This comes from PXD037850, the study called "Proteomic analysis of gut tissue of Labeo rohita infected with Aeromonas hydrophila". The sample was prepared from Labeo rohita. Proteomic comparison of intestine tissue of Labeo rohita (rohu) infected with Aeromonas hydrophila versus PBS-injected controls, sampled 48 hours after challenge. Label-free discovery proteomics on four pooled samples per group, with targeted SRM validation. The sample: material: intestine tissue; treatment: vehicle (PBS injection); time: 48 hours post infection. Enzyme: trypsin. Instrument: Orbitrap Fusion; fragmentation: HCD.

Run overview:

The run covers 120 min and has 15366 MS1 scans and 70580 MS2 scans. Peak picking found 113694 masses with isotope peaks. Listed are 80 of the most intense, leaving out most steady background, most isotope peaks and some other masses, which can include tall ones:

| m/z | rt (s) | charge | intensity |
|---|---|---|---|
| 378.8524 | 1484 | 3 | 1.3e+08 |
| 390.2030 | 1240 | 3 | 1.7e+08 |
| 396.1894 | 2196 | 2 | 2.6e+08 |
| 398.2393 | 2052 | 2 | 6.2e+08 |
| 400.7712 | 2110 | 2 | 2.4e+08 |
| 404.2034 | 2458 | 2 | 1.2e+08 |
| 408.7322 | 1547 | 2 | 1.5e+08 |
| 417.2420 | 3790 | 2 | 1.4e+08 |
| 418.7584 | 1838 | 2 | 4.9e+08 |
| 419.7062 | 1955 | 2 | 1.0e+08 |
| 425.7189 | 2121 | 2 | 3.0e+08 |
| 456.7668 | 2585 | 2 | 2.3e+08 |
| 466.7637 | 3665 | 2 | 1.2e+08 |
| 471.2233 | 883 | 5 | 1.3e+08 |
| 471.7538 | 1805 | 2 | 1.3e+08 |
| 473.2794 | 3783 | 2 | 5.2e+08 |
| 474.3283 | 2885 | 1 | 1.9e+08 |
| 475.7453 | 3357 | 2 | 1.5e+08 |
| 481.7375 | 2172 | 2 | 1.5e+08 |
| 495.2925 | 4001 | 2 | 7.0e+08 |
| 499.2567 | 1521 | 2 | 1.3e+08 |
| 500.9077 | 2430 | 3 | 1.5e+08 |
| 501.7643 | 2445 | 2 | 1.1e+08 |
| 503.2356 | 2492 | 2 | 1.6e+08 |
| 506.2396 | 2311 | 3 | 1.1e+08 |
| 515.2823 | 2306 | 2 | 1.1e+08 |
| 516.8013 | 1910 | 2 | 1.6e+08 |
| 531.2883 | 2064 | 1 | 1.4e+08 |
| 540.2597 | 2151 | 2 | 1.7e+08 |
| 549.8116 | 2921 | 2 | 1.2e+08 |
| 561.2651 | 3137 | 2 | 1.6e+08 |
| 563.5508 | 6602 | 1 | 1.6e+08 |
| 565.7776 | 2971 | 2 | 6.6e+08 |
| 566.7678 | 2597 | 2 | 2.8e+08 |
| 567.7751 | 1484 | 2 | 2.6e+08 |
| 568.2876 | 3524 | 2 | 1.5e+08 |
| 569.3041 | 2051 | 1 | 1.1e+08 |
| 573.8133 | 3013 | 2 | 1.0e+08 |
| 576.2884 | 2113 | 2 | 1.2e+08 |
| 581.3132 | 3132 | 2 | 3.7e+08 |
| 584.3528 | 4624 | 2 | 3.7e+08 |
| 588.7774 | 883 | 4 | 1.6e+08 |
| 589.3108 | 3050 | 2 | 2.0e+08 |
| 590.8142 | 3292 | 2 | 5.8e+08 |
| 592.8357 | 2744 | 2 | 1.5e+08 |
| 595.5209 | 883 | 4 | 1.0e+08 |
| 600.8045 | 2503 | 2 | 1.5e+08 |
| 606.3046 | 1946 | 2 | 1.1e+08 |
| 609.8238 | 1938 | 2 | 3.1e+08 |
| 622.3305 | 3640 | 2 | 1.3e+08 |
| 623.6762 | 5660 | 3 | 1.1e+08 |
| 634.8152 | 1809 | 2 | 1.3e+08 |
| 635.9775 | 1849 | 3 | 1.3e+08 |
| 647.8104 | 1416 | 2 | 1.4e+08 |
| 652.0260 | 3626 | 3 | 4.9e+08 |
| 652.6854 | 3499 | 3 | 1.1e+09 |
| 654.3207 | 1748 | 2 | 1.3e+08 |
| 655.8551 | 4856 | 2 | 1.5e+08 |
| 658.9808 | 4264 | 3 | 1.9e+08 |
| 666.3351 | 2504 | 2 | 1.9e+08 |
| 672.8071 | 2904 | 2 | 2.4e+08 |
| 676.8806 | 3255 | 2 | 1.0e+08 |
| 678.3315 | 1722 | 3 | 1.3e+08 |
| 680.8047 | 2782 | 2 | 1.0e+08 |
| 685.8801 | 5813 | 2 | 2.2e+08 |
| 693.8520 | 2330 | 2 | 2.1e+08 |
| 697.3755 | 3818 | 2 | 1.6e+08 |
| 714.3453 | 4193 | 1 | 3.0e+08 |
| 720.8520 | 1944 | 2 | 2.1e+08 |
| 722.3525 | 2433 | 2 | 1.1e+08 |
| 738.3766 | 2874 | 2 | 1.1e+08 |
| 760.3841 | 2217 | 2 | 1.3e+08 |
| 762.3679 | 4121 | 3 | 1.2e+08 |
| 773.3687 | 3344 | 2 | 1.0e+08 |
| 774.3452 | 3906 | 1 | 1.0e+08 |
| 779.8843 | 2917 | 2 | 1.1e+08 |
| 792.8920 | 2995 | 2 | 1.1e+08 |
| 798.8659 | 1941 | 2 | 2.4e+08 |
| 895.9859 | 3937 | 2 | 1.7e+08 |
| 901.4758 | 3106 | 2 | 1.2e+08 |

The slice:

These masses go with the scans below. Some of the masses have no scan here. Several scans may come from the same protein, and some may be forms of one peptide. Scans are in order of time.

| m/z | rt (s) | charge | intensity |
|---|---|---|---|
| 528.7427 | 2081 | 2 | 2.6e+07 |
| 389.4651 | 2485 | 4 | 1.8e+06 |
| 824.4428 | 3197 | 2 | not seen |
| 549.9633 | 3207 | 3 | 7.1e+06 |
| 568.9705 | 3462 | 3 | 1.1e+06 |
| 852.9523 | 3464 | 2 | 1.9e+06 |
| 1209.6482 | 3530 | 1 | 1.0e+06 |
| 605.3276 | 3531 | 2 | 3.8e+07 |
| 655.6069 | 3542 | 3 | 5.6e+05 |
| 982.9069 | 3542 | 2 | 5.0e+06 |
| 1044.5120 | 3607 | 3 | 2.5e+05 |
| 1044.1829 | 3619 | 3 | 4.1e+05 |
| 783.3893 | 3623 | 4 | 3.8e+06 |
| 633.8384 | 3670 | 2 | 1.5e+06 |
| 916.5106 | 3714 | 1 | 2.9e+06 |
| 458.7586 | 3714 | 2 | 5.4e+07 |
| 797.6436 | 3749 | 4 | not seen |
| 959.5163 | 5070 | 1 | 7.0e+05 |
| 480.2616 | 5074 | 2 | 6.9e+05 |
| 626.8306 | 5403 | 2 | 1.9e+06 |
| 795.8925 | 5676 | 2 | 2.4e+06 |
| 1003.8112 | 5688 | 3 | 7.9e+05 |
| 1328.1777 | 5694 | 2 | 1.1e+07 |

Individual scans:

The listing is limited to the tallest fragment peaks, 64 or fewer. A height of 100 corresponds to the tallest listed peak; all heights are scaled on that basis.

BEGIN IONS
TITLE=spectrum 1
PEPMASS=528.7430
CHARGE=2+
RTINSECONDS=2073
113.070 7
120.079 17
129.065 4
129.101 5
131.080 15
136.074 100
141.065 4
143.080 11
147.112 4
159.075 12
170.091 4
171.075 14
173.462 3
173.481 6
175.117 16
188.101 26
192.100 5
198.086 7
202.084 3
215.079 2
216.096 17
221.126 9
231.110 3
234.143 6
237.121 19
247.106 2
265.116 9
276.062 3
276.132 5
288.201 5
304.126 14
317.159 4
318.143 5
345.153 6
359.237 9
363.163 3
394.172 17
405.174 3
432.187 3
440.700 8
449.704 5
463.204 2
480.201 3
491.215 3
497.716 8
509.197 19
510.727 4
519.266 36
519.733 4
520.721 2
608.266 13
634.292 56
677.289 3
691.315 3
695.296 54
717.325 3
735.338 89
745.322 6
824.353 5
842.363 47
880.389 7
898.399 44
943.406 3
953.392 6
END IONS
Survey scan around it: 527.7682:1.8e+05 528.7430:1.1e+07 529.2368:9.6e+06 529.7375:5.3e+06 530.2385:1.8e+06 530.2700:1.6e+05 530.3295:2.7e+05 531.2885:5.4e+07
Explained peaks:
175.12 → y1
288.20 → y2
359.24 → y3
519.27 → y4
634.29 → y5
735.34 → y6
898.40 → y7
449.70 → y7 2+
159.08 → b2
717.33 → y6-H2O
880.39 → y7-H2O
440.70 → y7-H2O 2+
141.07 → b2-H2O
304.13 → b3-H2O
405.17 → b4-H2O
131.08 → a2
519.73 → p-H2O 2+
237.12 → internal TY-CO
247.11 → internal TY-H2O
265.12 → internal TY
276.06 → internal DC(+57.02)
345.15 → internal C(+57.02)AI
136.07 → immonium Y
Proposed peptides: {"GTYTDC(+57.02)AIR": 0.99}
Apparently also in the isolation window: NTFSVDC(+57.02)SK [z=2] - y1 147.11, b2 216.10, y2 234.14, b3 363.16, y3 394.17, y4 509.20, y5 608.27, y6 695.30, y7 842.36, y8 943.41

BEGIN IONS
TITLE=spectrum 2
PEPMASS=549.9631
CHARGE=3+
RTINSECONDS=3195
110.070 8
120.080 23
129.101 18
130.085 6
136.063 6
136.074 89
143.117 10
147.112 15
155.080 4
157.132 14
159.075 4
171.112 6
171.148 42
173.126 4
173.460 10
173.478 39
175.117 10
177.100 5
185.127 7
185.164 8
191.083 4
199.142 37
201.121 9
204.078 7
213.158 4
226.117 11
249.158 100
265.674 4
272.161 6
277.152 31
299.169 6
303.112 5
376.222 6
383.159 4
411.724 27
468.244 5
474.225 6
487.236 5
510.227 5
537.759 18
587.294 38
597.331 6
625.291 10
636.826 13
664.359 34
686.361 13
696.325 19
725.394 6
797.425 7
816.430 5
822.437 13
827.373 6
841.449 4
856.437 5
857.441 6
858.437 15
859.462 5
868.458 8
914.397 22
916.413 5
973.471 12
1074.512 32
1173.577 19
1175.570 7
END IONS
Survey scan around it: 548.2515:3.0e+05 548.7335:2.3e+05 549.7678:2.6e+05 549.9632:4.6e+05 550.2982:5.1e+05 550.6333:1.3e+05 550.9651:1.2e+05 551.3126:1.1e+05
Explained peaks:
147.11 → y1
468.24 → y4
664.36 → y6
858.44 → y8
973.47 → y9
487.24 → y9 2+
1074.51 → y10
537.76 → y10 2+
1173.58 → y11
587.29 → y11 2+
636.83 → y12 2+
686.36 → y13 2+
277.15 → b2
376.22 → b3
129.10 → y1-H2O
130.09 → y1-NH3
249.16 → a2
159.08 → internal TG
171.15 → internal VV-CO
173.13 → internal VT-CO
185.16 → internal IV-CO
199.14 → internal VV
201.12 → internal VT
213.16 → internal IV
110.07 → immonium H
136.07 → immonium Y
Proposed peptides: {"YIVVVTDGHPVTGYK": 0.99}

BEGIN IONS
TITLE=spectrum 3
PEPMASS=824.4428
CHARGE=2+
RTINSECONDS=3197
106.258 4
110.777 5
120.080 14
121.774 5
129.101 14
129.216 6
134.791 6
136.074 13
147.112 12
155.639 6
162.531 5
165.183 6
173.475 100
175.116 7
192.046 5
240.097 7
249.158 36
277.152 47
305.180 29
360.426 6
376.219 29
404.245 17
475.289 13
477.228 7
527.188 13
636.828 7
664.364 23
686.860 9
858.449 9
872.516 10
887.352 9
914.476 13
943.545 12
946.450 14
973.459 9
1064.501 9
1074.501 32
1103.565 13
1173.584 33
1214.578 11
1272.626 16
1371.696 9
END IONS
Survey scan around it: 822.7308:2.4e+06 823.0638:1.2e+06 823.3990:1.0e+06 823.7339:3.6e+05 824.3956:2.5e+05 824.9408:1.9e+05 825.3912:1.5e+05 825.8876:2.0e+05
Same neutral mass as scan 2, in a different charge state and at about the same time. Recurring here: scan 2's b3, y1, y6, y8, y9, y10, y11 and y12 2+.
Explained peaks:
147.11 → y1
664.36 → y6
858.45 → y8
973.46 → y9
1074.50 → y10
1173.58 → y11
636.83 → y12 2+
1371.70 → y13
277.15 → b2
376.22 → b3
475.29 → b4
129.10 → y1-H2O
249.16 → a2
136.07 → immonium Y
Proposed peptides: {"YIVVVTDGHPVTGYK": 0.99}

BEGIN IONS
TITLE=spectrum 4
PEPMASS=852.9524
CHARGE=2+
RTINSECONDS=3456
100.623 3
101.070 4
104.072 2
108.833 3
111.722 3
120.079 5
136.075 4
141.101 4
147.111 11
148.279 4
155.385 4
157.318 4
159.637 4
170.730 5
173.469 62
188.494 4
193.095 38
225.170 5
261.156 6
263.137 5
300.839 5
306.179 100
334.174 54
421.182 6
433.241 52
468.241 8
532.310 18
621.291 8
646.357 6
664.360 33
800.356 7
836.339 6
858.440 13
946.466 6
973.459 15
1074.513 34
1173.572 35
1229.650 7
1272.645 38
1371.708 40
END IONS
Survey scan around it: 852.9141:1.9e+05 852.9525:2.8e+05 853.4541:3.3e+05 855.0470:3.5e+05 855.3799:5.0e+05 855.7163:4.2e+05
Compared with scan 3, this peptide measures about 57.02 Da heavier. The peaks in common include scan 3's y1, y6, y8, y9, y10, y11 and y13. Shifted by that mass: scan 3's b2 to 334.17, b3 to 433.24, b4 to 532.31.
Explained peaks:
147.11 → y1
468.24 → y4
664.36 → y6
858.44 → y8
973.46 → y9
1074.51 → y10
1173.57 → y11
1272.65 → y12
1371.71 → y13
334.17 → b2
433.24 → b3
532.31 → b4
646.36 → y6-H2O
193.10 → a1
306.18 → a2
136.08 → immonium Y
Proposed peptides: {"(+57.02)-YIVVVTDGHPVTGYK": 0.70, "other": 0.30}

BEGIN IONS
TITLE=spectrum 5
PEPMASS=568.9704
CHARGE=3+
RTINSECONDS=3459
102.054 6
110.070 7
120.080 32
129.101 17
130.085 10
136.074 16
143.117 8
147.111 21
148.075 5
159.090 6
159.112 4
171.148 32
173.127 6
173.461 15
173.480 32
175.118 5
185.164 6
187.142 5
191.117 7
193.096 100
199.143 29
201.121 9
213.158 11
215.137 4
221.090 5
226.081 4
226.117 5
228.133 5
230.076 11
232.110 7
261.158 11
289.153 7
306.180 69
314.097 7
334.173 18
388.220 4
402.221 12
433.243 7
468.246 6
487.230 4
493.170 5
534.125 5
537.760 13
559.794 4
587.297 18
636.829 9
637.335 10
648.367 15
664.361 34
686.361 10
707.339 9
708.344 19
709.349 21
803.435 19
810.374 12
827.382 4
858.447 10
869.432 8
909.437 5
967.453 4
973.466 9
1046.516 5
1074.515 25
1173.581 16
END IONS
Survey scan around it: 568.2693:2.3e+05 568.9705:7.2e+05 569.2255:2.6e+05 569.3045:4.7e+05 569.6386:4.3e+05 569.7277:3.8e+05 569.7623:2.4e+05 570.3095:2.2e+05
Compared with scan 3, this peptide measures about 57.02 Da heavier. Shared peaks include scan 3's y1, y6, y8, y9, y10, y11 and y12 2+. Moved by the same mass: scan 3's b2 to 334.17, b3 to 433.24.
Explained peaks:
147.11 → y1
468.25 → y4
664.36 → y6
858.45 → y8
973.47 → y9
1074.52 → y10
537.76 → y10 2+
1173.58 → y11
587.30 → y11 2+
636.83 → y12 2+
686.36 → y13 2+
221.09 → b1
334.17 → b2
433.24 → b3
129.10 → y1-H2O
130.09 → y1-NH3
193.10 → a1
306.18 → a2
171.15 → internal VV-CO
173.13 → internal VT-CO
185.16 → internal IV-CO
199.14 → internal VV
201.12 → internal VT
213.16 → internal IV
110.07 → immonium H
136.07 → immonium Y
637.34 → y12 2+ isotope
Proposed peptides: {"(+57.02)-YIVVVTDGHPVTGYK": 0.80, "other": 0.20}

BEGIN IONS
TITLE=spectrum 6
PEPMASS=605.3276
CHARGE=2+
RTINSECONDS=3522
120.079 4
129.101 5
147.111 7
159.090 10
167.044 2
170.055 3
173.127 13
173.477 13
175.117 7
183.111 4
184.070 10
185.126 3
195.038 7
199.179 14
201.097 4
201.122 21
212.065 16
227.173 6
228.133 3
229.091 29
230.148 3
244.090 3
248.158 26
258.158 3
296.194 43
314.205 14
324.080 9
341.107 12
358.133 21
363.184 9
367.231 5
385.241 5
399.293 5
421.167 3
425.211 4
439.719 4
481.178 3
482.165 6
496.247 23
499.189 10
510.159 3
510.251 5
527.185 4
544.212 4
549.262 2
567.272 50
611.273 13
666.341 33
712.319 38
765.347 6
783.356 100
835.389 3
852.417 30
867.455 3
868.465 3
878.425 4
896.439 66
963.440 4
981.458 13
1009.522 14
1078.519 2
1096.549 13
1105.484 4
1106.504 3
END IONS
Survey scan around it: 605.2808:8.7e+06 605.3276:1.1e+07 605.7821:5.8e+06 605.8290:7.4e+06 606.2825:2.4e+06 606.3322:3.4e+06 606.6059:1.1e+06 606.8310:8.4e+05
Explained peaks:
175.12 → y1
425.21 → y3
496.25 → y4
611.27 → y5
712.32 → y6
783.36 → y7
896.44 → y8
1009.52 → y9
1096.55 → y10
201.12 → b2
314.21 → b3
765.35 → y7-H2O
878.43 → y8-H2O
439.72 → y8-H2O 2+
183.11 → b2-H2O
296.19 → b3-H2O
173.13 → a2
185.13 → internal IA
199.18 → internal II-CO
227.17 → internal II
385.24 → internal SIIA
Proposed peptides: {"LSIIATDASYR": 0.99}
Apparently also in the isolation window: NNEWVGFDTK [z=2] - y1 147.11, b2 229.09, y2 248.16, b3 358.13, y3 363.18, y4 510.25, b4 544.21, y5 567.27, y6 666.34, y7 852.42, y8 981.46

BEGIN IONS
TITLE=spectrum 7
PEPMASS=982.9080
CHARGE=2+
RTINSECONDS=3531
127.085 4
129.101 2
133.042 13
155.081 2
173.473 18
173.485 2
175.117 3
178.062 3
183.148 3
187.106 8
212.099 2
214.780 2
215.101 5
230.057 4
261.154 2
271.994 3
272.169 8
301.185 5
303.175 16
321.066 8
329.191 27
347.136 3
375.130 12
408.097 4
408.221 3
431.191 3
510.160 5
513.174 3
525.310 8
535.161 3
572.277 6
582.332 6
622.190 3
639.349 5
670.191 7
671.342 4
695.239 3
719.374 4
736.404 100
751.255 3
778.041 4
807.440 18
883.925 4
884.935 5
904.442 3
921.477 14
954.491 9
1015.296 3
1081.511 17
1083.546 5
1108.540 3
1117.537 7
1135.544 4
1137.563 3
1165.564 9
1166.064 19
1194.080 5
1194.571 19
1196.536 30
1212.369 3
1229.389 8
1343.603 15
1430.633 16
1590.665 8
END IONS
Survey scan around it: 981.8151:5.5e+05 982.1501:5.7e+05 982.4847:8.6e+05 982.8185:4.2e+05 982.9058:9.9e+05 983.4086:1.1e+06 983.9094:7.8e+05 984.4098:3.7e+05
Explained peaks:
175.12 → y1
272.17 → y2
329.19 → y3
525.31 → y5
582.33 → y6
639.35 → y7
736.40 → y8
807.44 → y9
921.48 → y10
1081.51 → y11
1196.54 → y12
1343.60 → y13
1430.63 → y14
1590.67 → y15
215.10 → b2
375.13 → b3
535.16 → b4
622.19 → b5
1229.39 → b10
719.37 → y8-NH3
1212.37 → b10-NH3
187.11 → a2
347.14 → a3
127.09 → internal PG-CO
155.08 → internal PG
321.07 → internal C(+57.02)C(+57.02)
408.10 → internal C(+57.02)C(+57.02)S
408.22 → internal PGGPV
510.16 → internal C(+57.02)SFD
133.04 → immonium C(cam)
Proposed peptides: {"DVC(+57.02)C(+57.02)SFDC(+57.02)NAPGGPVGPR": 0.99}

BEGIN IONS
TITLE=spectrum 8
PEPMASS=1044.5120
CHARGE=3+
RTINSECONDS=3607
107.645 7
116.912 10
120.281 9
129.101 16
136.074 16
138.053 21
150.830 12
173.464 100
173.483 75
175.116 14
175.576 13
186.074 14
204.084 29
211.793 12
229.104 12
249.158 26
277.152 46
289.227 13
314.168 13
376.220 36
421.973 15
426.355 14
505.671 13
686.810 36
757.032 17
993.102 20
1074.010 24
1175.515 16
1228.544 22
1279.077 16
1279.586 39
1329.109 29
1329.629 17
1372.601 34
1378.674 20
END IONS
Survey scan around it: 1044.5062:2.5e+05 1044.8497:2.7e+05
Explained peaks:
175.12 → y1
1372.60 → y13
686.81 → y13 2+
1074.01 → y20 2+
1228.54 → y23 2+
1279.08 → y24 2+
277.15 → b2
376.22 → b3
1378.67 → b26 2+
249.16 → a2
136.07 → immonium Y
1279.59 → y24 2+ isotope
Proposed peptides: {"YIVVVTDGHPVTGYKEPC(+57.02)GGIQEAANEAR at M+1": 0.90}

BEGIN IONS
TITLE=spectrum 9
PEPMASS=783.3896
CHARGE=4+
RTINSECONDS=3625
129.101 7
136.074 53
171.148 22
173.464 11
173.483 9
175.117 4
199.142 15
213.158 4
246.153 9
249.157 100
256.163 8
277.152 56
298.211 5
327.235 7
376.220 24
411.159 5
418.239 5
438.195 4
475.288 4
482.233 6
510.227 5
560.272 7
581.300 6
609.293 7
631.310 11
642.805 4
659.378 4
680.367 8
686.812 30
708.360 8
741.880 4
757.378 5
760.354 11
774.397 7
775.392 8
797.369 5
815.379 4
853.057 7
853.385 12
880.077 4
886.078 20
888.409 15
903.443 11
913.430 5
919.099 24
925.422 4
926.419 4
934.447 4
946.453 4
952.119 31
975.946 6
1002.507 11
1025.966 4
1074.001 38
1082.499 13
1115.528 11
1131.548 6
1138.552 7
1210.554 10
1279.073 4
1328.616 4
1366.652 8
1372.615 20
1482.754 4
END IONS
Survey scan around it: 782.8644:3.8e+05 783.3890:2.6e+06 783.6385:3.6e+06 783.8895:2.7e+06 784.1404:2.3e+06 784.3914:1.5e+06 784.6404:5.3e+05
Against scan 3, this peptide measures about 1482.66 Da heavier. The peaks in common include scan 3's b2, b3 and b4.
Explained peaks:
175.12 → y1
246.15 → y2
560.27 → y5
631.31 → y6
760.35 → y7
888.41 → y8
1115.53 → y11
1372.62 → y13
686.81 → y13 2+
815.38 → y15 2+
925.42 → y17 2+
975.95 → y18 2+
1074.00 → y20 2+
1279.07 → y24 2+
853.06 → y24 3+
1328.62 → y25 2+
886.08 → y25 3+
919.10 → y26 3+
952.12 → y27 3+
277.15 → b2
376.22 → b3
475.29 → b4
249.16 → a2
171.15 → internal VV-CO
199.14 → internal VV
213.16 → internal IV
298.21 → internal VVV
411.16 → internal TDGH
136.07 → immonium Y
853.39 → y24 3+ isotope
Proposed peptides: {"YIVVVTDGHPVTGYKEPC(+57.02)GGIQEAANEAR": 0.99}

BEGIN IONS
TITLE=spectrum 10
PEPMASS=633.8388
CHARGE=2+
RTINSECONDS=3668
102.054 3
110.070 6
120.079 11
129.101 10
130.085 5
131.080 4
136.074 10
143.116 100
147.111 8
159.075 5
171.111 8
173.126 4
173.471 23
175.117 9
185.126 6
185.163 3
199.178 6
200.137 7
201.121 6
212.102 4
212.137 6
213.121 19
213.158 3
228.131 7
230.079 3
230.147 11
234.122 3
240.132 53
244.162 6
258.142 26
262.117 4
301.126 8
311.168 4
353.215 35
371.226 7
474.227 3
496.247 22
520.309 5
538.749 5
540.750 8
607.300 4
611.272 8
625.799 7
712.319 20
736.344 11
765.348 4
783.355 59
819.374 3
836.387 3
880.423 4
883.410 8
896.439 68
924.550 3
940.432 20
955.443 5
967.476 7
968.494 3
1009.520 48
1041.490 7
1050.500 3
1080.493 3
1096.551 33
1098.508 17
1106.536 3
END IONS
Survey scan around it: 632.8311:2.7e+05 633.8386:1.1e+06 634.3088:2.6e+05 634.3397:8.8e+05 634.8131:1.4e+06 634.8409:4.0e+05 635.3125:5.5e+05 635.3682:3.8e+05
Relative to scan 6, this peptide measures about 57.02 Da heavier. The peaks in common include that scan's y1, y4, y5, y6, y7, y8, y9 and y10. Moved by the same mass: scan 6's b2 to 258.14, b3 to 371.23.
Explained peaks:
175.12 → y1
496.25 → y4
611.27 → y5
712.32 → y6
783.36 → y7
896.44 → y8
1009.52 → y9
1096.55 → y10
171.11 → b1
258.14 → b2
371.23 → b3
765.35 → y7-H2O
240.13 → b2-H2O
353.22 → b3-H2O
143.12 → a1
230.15 → a2
131.08 → internal AS-CO
159.08 → internal AS
173.13 → internal SI-CO
185.13 → internal IA
201.12 → internal SI
136.07 → immonium Y
Proposed peptides: {"(+57.02)-LSIIATDASYR": 0.85, "other": 0.15}

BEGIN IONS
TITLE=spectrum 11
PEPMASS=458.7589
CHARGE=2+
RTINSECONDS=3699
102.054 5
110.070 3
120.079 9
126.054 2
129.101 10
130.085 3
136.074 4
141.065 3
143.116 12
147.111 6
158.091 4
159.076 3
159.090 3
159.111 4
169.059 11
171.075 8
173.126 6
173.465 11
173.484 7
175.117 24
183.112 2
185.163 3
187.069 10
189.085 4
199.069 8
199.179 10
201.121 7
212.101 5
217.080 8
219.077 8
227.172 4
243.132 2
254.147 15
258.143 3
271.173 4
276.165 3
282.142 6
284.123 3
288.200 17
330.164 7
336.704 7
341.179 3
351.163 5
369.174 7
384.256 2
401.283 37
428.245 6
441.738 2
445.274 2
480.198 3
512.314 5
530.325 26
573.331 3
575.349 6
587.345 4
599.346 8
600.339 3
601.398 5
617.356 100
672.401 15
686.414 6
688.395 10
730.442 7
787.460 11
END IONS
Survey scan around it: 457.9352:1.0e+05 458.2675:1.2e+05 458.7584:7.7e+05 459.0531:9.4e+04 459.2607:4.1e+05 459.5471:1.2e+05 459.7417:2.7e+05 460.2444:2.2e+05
Explained peaks:
175.12 → y1
288.20 → y2
401.28 → y3
530.33 → y4
617.36 → y5
730.44 → y6
787.46 → y7
187.07 → b2
158.09 → y1-NH3
271.17 → y2-NH3
384.26 → y3-NH3
512.31 → y4-H2O
599.35 → y5-H2O
169.06 → b2-H2O
282.14 → b3-H2O
369.17 → b4-H2O
102.05 → a1
159.08 → a2
173.13 → internal IS-CO
183.11 → internal IS-H2O
189.09 → internal SE-CO
199.07 → internal SE-H2O
199.18 → internal LL-CO
201.12 → internal IS
217.08 → internal SE
227.17 → internal LL
243.13 → internal EL
258.14 → internal GIS
330.16 → internal ISE
Proposed peptides: {"EGISELLR": 0.99}

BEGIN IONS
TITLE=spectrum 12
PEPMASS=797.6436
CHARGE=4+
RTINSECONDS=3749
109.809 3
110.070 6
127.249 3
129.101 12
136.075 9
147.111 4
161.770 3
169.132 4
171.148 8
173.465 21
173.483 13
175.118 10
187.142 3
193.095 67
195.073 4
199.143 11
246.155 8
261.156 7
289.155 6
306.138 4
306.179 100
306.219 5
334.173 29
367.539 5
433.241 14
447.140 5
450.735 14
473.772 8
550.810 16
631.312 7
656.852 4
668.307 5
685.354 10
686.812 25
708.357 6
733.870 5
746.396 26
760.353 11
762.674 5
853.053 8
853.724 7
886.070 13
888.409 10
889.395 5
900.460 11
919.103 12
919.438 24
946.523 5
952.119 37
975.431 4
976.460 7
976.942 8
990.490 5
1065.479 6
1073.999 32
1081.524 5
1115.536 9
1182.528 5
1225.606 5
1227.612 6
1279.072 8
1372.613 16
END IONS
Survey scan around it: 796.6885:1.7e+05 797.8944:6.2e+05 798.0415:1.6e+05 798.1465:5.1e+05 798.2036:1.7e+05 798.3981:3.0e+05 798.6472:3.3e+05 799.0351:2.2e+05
Explained peaks:
175.12 → y1
246.16 → y2
631.31 → y6
760.35 → y7
888.41 → y8
1115.54 → y11
1372.61 → y13
686.81 → y13 2+
1074.00 → y20 2+
1279.07 → y24 2+
853.05 → y24 3+
886.07 → y25 3+
919.10 → y26 3+
952.12 → y27 3+
334.17 → b2
433.24 → b3
1065.48 → y20-NH3 2+
193.10 → a1
306.18 → a2
171.15 → internal VV-CO
199.14 → internal VV
110.07 → immonium H
136.08 → immonium Y
919.44 → y26 3+ isotope
Proposed peptides: {"(+57.02)-YIVVVTDGHPVTGYKEPC(+57.02)GGIQEAANEAR": 0.35, "other": 0.65}

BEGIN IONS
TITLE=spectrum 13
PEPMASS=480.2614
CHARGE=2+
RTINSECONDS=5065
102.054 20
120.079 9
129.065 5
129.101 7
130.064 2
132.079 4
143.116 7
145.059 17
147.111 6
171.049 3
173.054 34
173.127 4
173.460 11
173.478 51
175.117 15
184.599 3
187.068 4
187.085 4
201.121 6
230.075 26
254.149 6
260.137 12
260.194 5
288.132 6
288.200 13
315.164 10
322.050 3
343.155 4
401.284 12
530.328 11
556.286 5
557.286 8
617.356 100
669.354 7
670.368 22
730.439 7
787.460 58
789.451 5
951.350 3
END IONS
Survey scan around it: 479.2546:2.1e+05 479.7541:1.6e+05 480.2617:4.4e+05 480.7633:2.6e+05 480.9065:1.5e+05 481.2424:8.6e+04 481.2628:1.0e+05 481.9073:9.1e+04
Against scan 11, the neutral mass is about 43.00 Da heavier. The peaks in common include scan 11's y1, y2, y3, y4, y5, y6 and y7. Shifted by that mass: that scan's b2 to 230.08.
Explained peaks:
175.12 → y1
288.20 → y2
401.28 → y3
530.33 → y4
617.36 → y5
730.44 → y6
787.46 → y7
173.05 → b1
230.08 → b2
343.16 → b3
145.06 → a1
315.16 → a3
173.13 → internal IS-CO
201.12 → internal IS
102.05 → immonium E
Proposed peptides: {"(+43.01)-EGISELLR": 0.90}

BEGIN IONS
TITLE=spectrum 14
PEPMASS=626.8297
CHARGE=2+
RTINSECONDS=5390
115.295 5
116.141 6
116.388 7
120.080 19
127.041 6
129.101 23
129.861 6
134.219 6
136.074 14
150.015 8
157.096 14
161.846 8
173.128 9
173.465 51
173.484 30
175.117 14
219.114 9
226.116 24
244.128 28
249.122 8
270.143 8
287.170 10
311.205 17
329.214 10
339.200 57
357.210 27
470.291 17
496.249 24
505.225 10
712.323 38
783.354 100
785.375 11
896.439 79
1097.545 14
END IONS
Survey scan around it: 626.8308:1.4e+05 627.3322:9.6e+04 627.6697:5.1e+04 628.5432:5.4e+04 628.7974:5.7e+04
Compared with scan 10, this peptide measures about 14.02 Da lighter. The peaks in common include scan 10's y1, y4, y6, y7 and y8. Shifted by that mass: that scan's b1 to 157.10, b2 to 244.13, b3 to 357.21.
Explained peaks:
175.12 → y1
496.25 → y4
712.32 → y6
783.35 → y7
896.44 → y8
157.10 → b1
244.13 → b2
357.21 → b3
470.29 → b4
226.12 → b2-H2O
339.20 → b3-H2O
129.10 → a1
329.21 → a3
136.07 → immonium Y
Proposed peptides: {"(+43.01)-LSIIATDASYR": 0.90}

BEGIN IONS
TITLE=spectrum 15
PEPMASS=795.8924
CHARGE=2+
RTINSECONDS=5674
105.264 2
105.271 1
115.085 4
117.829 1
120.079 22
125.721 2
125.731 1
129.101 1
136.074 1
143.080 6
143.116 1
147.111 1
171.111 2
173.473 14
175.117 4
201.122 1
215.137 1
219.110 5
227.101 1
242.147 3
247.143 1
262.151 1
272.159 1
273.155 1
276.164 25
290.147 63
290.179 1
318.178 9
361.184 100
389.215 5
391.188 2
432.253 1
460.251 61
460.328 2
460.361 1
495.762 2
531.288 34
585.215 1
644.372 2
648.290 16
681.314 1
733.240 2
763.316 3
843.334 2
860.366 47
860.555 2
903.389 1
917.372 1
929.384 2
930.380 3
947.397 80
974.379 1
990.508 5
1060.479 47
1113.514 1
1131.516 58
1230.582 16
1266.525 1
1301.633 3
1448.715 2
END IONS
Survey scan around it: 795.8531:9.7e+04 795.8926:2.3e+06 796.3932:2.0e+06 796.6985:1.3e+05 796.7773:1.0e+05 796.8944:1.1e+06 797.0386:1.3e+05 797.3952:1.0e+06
Explained peaks:
175.12 → y1
276.16 → y2
391.19 → y3
648.29 → y5
763.32 → y6
860.37 → y7
947.40 → y8
1060.48 → y9
1131.52 → y10
1230.58 → y11
143.08 → b1
290.15 → b2
361.18 → b3
460.25 → b4
531.29 → b5
644.37 → b6
843.33 → y7-NH3
929.38 → y8-H2O
930.38 → y8-NH3
1113.51 → y10-H2O
115.09 → a1
262.15 → a2
432.25 → a4
143.12 → internal AV-CO
171.11 → internal AV
201.12 → internal IS
219.11 → internal FA
242.15 → internal AVA
272.16 → internal AIS
318.18 → internal FAV
389.22 → internal FAVA
120.08 → immonium F
Proposed peptides: {"(+43.01)-VFAVAISPDQEDTR": 0.90}

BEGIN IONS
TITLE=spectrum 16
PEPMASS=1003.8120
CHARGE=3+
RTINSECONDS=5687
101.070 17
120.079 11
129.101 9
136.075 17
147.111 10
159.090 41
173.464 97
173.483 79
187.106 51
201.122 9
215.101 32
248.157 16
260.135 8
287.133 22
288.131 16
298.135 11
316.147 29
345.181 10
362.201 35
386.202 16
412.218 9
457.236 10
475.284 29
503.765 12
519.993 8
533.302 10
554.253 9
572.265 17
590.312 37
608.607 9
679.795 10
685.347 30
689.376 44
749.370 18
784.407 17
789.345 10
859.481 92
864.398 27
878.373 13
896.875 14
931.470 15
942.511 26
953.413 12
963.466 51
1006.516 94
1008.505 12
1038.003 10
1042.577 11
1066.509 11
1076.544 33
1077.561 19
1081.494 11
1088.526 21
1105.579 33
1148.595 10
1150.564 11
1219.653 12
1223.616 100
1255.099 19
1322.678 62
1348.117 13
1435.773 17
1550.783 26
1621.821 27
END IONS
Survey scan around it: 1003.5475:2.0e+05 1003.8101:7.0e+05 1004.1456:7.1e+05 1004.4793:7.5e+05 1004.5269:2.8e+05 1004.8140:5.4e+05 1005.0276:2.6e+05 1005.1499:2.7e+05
Explained peaks:
147.11 → y1
248.16 → y2
362.20 → y3
475.28 → y4
590.31 → y5
689.38 → y6
859.48 → y8
1006.52 → y9
503.77 → y9 2+
1105.58 → y10
215.10 → b2
316.15 → b3
1081.49 → b10
129.10 → y1-H2O
942.51 → y9-CH4SO
298.14 → b3-H2O
187.11 → a2
136.08 → immonium Y
159.09 → immonium W
Proposed peptides: {"DVTWNSGALHYSDDTELVM(+15.99)GLVDLNTK": 0.90}

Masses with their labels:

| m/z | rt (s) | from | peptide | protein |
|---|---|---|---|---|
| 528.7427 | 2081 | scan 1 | GTYTDC(+57.02)AIR | TDO2 |
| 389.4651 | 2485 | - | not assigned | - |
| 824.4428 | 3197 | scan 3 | YIVVVTDGHPVTGYK | TDO2 |
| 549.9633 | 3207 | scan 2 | YIVVVTDGHPVTGYK | TDO2 |
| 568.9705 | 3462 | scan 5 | (+57.02)-YIVVVTDGHPVTGYK (uncertain) | TDO2, if the peptide is right |
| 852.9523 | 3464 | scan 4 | (+57.02)-YIVVVTDGHPVTGYK (uncertain) | TDO2, if the peptide is right |
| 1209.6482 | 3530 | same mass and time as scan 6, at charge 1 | LSIIATDASYR | TDO2 |
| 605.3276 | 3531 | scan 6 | LSIIATDASYR | TDO2 |
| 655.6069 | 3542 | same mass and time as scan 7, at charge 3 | DVC(+57.02)C(+57.02)SFDC(+57.02)NAPGGPVGPR | TDO2 |
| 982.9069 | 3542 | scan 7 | DVC(+57.02)C(+57.02)SFDC(+57.02)NAPGGPVGPR | TDO2 |
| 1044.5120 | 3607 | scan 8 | YIVVVTDGHPVTGYKEPC(+57.02)GGIQEAANEAR at M+1 | TDO2 |
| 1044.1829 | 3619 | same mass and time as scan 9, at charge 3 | YIVVVTDGHPVTGYKEPC(+57.02)GGIQEAANEAR | TDO2 |
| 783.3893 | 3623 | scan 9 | YIVVVTDGHPVTGYKEPC(+57.02)GGIQEAANEAR | TDO2 |
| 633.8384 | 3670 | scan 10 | (+57.02)-LSIIATDASYR | TDO2 |
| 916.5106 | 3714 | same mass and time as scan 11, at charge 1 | EGISELLR | TDO2 |
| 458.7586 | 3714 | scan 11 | EGISELLR | TDO2 |
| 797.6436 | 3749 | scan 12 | (+57.02)-YIVVVTDGHPVTGYKEPC(+57.02)GGIQEAANEAR (only a guess) | TDO2, if the peptide is right |
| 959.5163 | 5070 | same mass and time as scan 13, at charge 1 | (+43.01)-EGISELLR | TDO2 |
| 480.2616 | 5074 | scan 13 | (+43.01)-EGISELLR | TDO2 |
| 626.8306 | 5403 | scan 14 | (+43.01)-LSIIATDASYR | TDO2 |
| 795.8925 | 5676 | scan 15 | (+43.01)-VFAVAISPDQEDTR | TDO2 |
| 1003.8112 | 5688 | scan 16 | DVTWNSGALHYSDDTELVM(+15.99)GLVDLNTK | TDO2 |
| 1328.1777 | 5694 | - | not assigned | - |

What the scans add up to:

- Scans 1, 2, 3, 6, 7, 8, 9, 10, 11, 13, 14, 15 and 16: 8 peptides of Tryptophan 2,3-dioxygenase (TDO2, A0A498NRY6). These scans cover residues 355-381, 398-414, 424-452, 458-482 and 512-529 of its 1278 residues. Scans 4, 5 and 12 may belong here too.